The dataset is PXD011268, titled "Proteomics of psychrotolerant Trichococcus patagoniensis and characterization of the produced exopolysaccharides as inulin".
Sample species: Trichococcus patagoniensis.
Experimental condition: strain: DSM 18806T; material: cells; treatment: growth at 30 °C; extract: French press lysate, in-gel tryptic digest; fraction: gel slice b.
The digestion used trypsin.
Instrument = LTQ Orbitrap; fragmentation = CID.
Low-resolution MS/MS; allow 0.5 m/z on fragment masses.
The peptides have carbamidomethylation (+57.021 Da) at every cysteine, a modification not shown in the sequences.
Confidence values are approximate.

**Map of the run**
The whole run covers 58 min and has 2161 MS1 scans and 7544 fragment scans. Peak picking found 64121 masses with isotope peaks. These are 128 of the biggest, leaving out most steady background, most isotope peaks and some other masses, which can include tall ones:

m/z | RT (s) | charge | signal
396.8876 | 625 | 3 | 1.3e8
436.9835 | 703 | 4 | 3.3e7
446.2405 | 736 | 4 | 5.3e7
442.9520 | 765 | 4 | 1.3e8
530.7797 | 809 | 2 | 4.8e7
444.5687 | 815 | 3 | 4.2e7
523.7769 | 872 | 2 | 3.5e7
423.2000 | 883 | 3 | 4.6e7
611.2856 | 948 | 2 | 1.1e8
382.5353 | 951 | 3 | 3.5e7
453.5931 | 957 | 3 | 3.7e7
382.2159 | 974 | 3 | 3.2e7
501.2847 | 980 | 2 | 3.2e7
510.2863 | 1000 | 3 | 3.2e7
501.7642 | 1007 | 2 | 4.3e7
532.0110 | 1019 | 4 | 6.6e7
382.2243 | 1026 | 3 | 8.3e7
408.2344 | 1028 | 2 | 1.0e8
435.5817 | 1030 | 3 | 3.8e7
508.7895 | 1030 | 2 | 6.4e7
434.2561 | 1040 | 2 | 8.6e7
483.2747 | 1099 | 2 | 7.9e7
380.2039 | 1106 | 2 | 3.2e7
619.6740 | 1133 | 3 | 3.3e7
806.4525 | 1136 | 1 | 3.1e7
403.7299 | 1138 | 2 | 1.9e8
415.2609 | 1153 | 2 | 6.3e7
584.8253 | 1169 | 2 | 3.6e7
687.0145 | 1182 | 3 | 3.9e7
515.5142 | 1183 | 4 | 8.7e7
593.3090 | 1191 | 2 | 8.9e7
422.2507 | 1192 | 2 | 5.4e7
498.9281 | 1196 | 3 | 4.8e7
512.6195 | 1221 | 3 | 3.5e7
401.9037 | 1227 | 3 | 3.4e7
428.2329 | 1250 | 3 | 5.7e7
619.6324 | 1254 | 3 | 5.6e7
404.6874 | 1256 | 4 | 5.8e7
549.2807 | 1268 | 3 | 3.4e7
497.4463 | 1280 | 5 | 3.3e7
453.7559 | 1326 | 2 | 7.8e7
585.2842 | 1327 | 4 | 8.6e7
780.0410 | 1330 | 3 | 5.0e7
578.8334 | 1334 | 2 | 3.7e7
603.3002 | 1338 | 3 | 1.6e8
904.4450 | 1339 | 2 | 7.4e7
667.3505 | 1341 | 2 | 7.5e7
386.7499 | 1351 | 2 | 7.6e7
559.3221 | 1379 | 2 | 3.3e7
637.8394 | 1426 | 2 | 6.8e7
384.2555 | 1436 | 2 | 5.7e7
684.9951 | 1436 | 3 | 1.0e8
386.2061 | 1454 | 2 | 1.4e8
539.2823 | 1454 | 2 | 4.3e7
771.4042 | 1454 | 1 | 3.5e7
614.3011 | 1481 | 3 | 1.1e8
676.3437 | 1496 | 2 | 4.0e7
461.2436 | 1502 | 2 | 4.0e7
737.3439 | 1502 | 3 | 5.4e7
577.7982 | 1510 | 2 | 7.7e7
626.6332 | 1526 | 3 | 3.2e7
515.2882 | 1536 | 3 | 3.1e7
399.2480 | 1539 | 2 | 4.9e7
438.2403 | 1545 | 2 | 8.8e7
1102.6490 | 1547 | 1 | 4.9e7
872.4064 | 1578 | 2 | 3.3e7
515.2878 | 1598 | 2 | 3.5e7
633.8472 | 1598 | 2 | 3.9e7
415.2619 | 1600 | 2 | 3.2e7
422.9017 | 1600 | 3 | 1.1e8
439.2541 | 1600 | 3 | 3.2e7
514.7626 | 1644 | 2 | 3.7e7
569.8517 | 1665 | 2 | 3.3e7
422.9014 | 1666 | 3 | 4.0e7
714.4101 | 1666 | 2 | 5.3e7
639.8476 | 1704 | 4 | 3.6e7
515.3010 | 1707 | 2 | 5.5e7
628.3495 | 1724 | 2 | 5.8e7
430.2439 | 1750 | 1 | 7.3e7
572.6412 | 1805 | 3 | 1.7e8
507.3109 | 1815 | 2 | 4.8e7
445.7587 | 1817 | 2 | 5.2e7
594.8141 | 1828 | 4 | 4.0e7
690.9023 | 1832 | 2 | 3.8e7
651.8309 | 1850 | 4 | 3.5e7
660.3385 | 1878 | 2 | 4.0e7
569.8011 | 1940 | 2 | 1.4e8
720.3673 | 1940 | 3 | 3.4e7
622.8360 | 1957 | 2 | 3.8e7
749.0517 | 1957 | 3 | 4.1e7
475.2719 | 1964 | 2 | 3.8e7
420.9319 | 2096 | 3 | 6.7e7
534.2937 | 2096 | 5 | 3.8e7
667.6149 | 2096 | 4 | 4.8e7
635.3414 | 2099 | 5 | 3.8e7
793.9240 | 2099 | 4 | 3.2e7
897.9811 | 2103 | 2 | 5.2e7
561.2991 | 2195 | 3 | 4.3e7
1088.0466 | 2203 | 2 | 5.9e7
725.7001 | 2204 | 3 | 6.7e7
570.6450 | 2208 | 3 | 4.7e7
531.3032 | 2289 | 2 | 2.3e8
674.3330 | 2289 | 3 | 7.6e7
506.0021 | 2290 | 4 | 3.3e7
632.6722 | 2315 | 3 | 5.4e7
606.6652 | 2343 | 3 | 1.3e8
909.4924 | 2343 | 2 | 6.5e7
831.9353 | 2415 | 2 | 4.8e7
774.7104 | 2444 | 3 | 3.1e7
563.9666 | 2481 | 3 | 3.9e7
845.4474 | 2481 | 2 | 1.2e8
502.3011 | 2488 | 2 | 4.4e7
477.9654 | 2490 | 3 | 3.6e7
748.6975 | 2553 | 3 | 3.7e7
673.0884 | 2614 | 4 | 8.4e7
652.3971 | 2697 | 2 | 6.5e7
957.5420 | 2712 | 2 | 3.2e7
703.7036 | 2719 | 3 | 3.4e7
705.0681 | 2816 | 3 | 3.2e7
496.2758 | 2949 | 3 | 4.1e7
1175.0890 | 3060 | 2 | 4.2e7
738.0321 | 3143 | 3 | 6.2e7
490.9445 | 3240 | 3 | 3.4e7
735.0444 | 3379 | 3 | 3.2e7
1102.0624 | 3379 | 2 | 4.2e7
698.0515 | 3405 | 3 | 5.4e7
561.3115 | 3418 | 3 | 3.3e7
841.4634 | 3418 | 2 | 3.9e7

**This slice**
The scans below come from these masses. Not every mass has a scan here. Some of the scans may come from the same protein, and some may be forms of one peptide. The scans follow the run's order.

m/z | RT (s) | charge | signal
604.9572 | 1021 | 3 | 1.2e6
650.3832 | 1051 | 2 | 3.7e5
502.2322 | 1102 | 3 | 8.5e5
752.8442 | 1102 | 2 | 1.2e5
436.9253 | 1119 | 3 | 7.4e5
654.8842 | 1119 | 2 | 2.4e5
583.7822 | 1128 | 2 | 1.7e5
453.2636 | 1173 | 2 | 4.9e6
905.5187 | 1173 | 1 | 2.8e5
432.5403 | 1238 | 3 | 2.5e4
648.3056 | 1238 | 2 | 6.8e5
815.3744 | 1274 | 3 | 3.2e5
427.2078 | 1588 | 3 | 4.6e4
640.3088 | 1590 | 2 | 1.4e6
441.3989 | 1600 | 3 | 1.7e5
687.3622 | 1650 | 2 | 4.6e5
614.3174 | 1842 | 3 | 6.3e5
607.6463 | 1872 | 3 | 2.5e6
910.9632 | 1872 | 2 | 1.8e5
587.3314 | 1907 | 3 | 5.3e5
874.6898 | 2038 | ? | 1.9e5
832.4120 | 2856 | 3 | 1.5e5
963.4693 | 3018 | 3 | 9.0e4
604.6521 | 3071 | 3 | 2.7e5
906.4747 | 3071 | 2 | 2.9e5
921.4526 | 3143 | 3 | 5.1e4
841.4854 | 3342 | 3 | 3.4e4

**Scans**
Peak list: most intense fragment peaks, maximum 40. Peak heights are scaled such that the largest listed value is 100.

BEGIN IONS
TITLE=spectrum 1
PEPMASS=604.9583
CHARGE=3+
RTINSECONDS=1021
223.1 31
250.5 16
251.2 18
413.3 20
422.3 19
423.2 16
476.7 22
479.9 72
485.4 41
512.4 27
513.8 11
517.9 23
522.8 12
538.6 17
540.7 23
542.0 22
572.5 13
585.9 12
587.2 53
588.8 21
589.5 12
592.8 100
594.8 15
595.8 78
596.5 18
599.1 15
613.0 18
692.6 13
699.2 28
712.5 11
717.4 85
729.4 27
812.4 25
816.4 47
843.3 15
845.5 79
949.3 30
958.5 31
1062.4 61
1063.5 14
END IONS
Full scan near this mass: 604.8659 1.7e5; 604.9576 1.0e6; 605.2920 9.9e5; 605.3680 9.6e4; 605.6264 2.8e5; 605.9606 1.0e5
Top hit: no reliable match

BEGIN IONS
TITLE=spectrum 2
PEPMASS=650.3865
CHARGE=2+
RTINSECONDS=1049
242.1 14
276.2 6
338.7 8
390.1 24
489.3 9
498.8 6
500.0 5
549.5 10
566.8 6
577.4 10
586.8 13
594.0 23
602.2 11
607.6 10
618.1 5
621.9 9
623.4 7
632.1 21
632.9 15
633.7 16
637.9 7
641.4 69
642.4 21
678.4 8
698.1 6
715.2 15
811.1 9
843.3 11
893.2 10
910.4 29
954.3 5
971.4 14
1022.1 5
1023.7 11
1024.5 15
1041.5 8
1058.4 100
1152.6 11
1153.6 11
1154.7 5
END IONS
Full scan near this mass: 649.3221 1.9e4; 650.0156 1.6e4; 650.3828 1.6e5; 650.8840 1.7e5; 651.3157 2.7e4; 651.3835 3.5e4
Top hit: IKSQQLLVNEK
Assignment confidence: confident
Peak assignments: 1058.4: y9 | 641.4: parent-H2O++ | 910.4: b8 | 390.1: y3 | 594.0: y10++ | 1024.5: b9 | 715.2: y6 | 971.4: y8 | 242.1: b2 | 843.3: y7 | 602.2: y5 | 577.4: b10++ | 489.3: y4 | 1041.5: y9-NH3 | 276.2: y2 | 954.3: y8-NH3

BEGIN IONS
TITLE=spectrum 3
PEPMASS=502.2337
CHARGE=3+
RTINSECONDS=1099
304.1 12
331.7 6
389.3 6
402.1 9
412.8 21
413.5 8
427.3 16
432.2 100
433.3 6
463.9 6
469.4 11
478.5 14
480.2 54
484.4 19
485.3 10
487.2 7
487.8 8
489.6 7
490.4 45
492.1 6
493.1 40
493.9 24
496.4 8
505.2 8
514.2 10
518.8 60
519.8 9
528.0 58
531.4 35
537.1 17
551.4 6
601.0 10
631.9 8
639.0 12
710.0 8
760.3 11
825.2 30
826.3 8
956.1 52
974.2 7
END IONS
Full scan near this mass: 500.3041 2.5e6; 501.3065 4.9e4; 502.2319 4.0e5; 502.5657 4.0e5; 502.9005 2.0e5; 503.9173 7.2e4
Top hit: ELYHNADMVQER
Assignment confidence: confident
Peak assignments: 432.2: y3 | 531.4: y4 | 537.1: b9++ | 304.1: y2 | 760.3: y6-NH3 | 514.2: y4-NH3 | 487.8: b8++ | 631.9: y10++ | 496.4: parent-H2O+++ | 974.2: b8 | 331.7: y5++ | 433.3: y3 13C | 389.3: y6++

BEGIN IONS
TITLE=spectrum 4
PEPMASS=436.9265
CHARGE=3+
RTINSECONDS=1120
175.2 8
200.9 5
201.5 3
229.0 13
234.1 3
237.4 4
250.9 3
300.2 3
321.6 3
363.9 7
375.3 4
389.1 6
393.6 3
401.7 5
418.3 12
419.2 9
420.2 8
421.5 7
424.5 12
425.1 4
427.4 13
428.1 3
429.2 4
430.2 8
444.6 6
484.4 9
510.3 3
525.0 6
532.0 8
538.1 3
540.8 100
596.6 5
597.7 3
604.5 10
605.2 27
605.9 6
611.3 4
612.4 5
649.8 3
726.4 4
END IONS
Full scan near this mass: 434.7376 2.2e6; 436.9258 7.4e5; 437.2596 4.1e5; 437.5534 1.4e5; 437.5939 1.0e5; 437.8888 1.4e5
Top hit: VEIQLNSIHKK
Assignment confidence: confident
Peak assignments: 540.8: y9++ | 605.2: y10++ | 229.0: b2 | 484.4: y8++ | 612.4: y5 | 726.4: y6

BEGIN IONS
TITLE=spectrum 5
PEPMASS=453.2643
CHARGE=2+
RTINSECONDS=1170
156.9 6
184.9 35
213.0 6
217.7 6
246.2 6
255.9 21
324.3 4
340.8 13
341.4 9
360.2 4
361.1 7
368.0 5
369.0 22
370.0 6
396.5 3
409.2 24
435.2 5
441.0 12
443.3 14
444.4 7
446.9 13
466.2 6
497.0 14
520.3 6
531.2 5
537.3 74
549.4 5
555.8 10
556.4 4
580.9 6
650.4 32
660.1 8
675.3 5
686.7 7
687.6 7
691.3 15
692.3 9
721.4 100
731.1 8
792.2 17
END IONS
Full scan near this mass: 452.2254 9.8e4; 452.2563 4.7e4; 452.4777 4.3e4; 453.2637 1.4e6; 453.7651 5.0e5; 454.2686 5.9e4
Top hit: IAAIQYAR
Assignment confidence: confident
Peak assignments: 721.4: y6 | 537.3: y4 | 184.9: b2 | 650.4: y5 | 409.2: y3 | 369.0: b4 | 255.9: b3 | 792.2: y7 | 497.0: b5 | 660.1: b6 | 731.1: b7 | 361.1: y6++ | 370.0: b4 13C | 396.5: y7++

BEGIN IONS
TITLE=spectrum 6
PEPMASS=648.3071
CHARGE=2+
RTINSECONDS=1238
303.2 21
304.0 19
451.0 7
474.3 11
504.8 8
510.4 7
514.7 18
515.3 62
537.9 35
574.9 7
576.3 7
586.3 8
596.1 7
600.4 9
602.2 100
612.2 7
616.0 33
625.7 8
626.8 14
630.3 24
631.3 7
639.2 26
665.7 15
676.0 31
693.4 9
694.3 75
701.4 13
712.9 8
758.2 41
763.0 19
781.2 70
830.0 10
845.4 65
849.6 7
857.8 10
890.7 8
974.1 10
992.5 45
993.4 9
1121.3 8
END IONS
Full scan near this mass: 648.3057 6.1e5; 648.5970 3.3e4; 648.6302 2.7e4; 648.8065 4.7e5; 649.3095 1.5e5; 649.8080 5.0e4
Top hit: GM(ox)VFSGVSPDQR
Assignment confidence: confident
Peak assignments: 602.2: y5 | 694.3: b7 | 781.2: b8 | 845.4: y8 | 515.3: y4 | 992.5: y9 | 758.2: y7 | 639.2: parent-H2O++ | 303.2: y2 | 701.4: y6 | 1121.3: b11 | 510.4: a5 | 451.0: b4

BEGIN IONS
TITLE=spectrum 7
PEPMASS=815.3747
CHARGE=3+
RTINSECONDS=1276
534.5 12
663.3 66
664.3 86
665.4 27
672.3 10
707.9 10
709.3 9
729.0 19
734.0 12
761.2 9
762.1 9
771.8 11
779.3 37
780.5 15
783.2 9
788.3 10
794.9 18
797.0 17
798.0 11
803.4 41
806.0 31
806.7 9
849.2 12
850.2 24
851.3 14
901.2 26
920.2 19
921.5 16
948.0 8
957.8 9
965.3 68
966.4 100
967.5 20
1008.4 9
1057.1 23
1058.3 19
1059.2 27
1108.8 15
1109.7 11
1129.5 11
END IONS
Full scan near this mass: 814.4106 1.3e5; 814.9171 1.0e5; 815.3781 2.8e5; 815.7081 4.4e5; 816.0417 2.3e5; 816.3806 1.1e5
Top hit: LNTTTIYVTHDQTEAM(ox)TM(ox)ADR
Assignment confidence: probable
Peak assignments: 901.2: y15++ | 1008.4: y17++ | 957.8: y16++

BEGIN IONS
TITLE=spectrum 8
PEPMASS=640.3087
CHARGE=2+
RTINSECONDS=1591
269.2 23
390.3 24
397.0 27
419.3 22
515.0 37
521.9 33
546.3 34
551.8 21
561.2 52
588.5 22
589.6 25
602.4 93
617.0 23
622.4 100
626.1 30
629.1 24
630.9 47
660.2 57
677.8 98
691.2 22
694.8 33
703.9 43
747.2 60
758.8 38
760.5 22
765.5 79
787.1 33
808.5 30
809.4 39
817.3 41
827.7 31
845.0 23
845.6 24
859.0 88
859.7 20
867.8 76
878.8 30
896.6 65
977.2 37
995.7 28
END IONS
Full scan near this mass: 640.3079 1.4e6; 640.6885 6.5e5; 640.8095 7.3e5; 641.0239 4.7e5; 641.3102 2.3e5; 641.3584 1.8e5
Top hit: GMVFSGVSPDQR
Assignment confidence: confident
Peak assignments: 747.2: b8-H2O | 660.2: b7-H2O | 630.9: parent-H2O++ | 977.2: b10 | 515.0: y4 | 546.3: y10++ | 521.9: b5

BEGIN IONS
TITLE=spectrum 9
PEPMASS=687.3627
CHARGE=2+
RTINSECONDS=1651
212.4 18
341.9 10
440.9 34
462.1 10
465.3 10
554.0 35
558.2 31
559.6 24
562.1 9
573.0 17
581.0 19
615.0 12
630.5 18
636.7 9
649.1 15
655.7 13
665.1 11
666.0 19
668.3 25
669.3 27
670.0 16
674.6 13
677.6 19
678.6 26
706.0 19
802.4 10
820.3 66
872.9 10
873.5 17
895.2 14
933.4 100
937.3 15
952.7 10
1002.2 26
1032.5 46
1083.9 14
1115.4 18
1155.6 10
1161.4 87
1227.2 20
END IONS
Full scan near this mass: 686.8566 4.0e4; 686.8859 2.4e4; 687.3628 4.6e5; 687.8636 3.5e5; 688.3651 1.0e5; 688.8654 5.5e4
Top hit: IVEVLNEDSDLK
Assignment confidence: confident
Peak assignments: 933.4: y8 | 1161.4: y10 | 820.3: y7 | 1032.5: y9 | 554.0: b5 | 440.9: b4 | 668.3: b6 | 1227.2: b11 | 706.0: y6 | 895.2: b8-NH3 | 462.1: y4 | 341.9: b3

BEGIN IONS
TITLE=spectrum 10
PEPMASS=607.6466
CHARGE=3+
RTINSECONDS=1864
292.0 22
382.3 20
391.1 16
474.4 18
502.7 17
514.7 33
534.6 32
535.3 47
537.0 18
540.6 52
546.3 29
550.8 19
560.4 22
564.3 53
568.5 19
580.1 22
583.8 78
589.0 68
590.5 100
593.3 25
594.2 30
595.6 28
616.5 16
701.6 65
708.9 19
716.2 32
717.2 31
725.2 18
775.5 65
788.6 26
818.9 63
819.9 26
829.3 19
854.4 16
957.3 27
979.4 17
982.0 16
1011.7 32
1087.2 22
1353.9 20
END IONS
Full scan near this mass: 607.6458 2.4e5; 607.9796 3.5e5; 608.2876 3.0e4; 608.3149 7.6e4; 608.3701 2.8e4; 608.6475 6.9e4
Top hit: LASFCDVKPEAVIESR
Assignment confidence: probable
Peak assignments: 775.5: y13++ | 701.6: y12++ | 818.9: y14++ | 564.3: y10++ | 514.7: y9++ | 716.2: b13++ | 546.3: y14+++ | 391.1: y3 | 854.4: y15++

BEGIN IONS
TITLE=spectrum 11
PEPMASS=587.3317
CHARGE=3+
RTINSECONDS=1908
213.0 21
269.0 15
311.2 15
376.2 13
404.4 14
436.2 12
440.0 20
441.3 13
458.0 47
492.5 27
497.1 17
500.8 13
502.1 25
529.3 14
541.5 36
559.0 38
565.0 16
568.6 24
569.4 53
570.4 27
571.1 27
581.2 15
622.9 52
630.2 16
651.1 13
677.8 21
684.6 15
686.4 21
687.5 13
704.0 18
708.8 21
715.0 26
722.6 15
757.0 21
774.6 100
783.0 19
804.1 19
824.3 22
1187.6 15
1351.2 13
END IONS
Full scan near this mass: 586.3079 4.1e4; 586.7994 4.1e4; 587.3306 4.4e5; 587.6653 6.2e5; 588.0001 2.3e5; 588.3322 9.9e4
Top hit: IVIMKDGFVQQIGSPK
Assignment confidence: probable
Peak assignments: 774.6: y14++ | 715.0: b13++ | 502.1: y9++ or b9++ | 824.3: y15++ | 213.0: b2 | 686.4: b12++ | 757.0: y7 or b7 | 677.8: b12-H2O++ | 630.2: b11++ | 581.2: parent-H2O+++ | 500.8: y5

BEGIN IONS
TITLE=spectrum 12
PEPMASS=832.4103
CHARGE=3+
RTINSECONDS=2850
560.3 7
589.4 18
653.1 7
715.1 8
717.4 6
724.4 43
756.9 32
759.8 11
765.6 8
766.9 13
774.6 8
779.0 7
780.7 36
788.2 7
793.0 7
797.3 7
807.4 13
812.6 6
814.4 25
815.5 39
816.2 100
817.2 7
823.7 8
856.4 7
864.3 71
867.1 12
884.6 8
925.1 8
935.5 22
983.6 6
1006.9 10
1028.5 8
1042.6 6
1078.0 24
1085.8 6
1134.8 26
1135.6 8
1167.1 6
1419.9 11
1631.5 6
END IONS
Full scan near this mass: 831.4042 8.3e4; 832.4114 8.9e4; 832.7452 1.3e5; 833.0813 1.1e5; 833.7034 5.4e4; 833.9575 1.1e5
Top hit: SADLIHWEDLPVALAPDQAYDR
Assignment confidence: probable
Peak assignments: 816.2: b15++ | 864.3: y7 | 724.4: b13++ | 780.7: b14++ | 935.5: y8 | 807.4: b15-H2O++ | 715.1: y13++ | 560.3: y10++

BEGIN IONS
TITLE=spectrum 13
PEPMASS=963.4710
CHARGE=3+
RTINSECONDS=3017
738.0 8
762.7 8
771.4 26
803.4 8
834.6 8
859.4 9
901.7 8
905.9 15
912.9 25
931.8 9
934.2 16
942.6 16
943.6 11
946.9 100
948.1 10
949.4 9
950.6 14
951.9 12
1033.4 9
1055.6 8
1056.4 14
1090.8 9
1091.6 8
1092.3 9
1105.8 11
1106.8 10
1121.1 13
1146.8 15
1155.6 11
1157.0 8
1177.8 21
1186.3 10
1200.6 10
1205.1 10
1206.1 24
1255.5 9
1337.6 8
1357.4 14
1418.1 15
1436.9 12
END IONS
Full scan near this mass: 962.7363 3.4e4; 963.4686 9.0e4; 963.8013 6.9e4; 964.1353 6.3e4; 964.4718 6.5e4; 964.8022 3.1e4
Top hit: unidentified

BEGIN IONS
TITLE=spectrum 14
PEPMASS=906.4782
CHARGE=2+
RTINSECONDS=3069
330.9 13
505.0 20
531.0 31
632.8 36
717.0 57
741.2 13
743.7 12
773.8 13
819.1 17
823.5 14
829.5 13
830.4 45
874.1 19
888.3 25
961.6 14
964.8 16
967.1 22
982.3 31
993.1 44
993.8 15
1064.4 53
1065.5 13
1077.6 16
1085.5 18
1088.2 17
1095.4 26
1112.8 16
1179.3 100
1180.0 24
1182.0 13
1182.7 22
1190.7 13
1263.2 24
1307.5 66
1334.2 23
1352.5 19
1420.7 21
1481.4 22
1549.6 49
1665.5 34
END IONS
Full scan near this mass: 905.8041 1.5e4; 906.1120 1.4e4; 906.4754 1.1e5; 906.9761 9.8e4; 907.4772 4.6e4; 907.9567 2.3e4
Top hit: YVELQDAYLSVAEALK
Assignment confidence: confident
Peak assignments: 1179.3: y11 | 1307.5: y12 | 717.0: y7 | 1064.4: y10 | 1549.6: y14 | 830.4: y8 | 993.1: y9 | 1665.5: b15 | 531.0: y5 | 982.3: b8 | 1095.4: b9 | 1481.4: b13 | 1420.7: y13 | 505.0: b4 | 1352.5: b12 | 819.1: b7 | 330.9: y3 | 1065.5: y10 13C

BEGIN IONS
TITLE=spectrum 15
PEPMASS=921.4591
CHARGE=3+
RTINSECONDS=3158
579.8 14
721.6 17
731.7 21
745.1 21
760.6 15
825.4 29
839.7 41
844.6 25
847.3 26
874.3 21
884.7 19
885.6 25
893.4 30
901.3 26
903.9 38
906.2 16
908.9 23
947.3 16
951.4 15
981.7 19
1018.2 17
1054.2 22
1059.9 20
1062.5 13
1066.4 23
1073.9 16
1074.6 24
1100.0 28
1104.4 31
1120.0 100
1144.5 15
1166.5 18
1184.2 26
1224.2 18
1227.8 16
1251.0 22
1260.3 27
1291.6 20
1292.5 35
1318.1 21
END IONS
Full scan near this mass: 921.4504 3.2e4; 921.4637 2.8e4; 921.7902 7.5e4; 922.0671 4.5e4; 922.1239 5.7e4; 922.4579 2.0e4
Top hit: M(ox)IAGLEDISEGELVIGDTLM(ox)NDVAPK
Assignment confidence: possible
Peak assignments: 1104.4: a11 | 1260.3: b24++ | 844.6: y16++ | 908.9: y17++ | 1066.4: y20++

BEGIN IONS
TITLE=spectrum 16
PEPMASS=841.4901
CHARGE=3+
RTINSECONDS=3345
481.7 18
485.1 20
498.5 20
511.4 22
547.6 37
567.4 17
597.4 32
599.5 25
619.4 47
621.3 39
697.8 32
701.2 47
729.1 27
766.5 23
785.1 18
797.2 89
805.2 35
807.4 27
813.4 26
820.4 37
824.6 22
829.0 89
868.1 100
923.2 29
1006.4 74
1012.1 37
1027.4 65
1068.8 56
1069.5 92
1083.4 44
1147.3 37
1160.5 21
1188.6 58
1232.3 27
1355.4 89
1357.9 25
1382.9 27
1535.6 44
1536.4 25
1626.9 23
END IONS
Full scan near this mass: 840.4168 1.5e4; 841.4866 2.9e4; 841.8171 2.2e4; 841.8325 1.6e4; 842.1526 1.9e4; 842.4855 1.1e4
Top hit: KEQLLTAIQTLQSLEVIDLPAAK
Assignment confidence: possible
Peak assignments: 1069.5: y20++ or b19++ | 1188.6: b22++ | 813.4: y15++ | 766.5: b7-H2O

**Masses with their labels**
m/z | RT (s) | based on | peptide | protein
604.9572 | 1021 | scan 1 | not assigned | -
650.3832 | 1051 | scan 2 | IKSQQLLVNEK | V/A-type H+-transporting ATPase subunit I (A0A2T5IRF8)
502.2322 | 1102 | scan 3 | ELYHNADMVQER | pyrG
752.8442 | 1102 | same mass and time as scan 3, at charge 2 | ELYHNADMVQER | pyrG
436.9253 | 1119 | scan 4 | VEIQLNSIHKK | Carbohydrate ABC transporter ATP-binding protein (CUT1 family) (A0A2T5IJI8)
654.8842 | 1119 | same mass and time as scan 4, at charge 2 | VEIQLNSIHKK | Carbohydrate ABC transporter ATP-binding protein (CUT1 family) (A0A2T5IJI8)
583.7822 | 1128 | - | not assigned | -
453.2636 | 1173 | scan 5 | IAAIQYAR | pyrG
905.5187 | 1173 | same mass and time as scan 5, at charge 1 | IAAIQYAR | pyrG
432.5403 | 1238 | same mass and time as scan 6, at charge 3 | GM(ox)VFSGVSPDQR | pyrG
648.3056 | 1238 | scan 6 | GM(ox)VFSGVSPDQR | pyrG
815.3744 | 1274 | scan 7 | LNTTTIYVTHDQTEAM(ox)TM(ox)ADR | Carbohydrate ABC transporter ATP-binding protein (CUT1 family) (A0A2T5IJI8)
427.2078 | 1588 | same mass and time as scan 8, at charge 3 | GMVFSGVSPDQR | pyrG
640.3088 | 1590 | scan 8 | GMVFSGVSPDQR | pyrG
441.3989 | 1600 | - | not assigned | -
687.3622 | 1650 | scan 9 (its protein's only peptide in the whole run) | IVEVLNEDSDLK | ATP-binding cassette subfamily B protein (A0A2T5IPT7) (rests on one peptide)
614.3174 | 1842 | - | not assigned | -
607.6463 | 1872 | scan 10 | LASFCDVKPEAVIESR | pyrG
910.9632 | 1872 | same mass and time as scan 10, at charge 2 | LASFCDVKPEAVIESR | pyrG
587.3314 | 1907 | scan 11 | IVIMKDGFVQQIGSPK | Carbohydrate ABC transporter ATP-binding protein (CUT1 family) (A0A2T5IJI8)
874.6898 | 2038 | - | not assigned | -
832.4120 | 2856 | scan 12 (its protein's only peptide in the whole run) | SADLIHWEDLPVALAPDQAYDR | Sucrose-6-phosphate hydrolase (A0A2T5IJW3) (rests on one peptide)
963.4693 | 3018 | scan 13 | not assigned | -
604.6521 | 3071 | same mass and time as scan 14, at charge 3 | YVELQDAYLSVAEALK | pyrG
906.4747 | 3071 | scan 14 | YVELQDAYLSVAEALK | pyrG
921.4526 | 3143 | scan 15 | M(ox)IAGLEDISEGELVIGDTLM(ox)NDVAPK (uncertain) | Carbohydrate ABC transporter ATP-binding protein (CUT1 family) (A0A2T5IJI8), if the peptide is right
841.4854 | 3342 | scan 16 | KEQLLTAIQTLQSLEVIDLPAAK (uncertain) | V/A-type H+-transporting ATPase subunit I (A0A2T5IRF8), if the peptide is right

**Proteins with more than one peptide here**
- Scans 3, 5, 6, 8, 10 and 14: 5 peptides of CTP synthase (pyrG, A0A2T5IF39). These scans cover residues 225-240, 300-315, 365-372, 449-460 and 479-490 of its 535 residues.
- Scans 4, 7 and 11: 3 peptides of Carbohydrate ABC transporter ATP-binding protein (CUT1 family) (C8U37_11175, A0A2T5IJI8). These scans cover residues 2-12 and 185-221 of its 369 residues. Scan 15 may belong here too.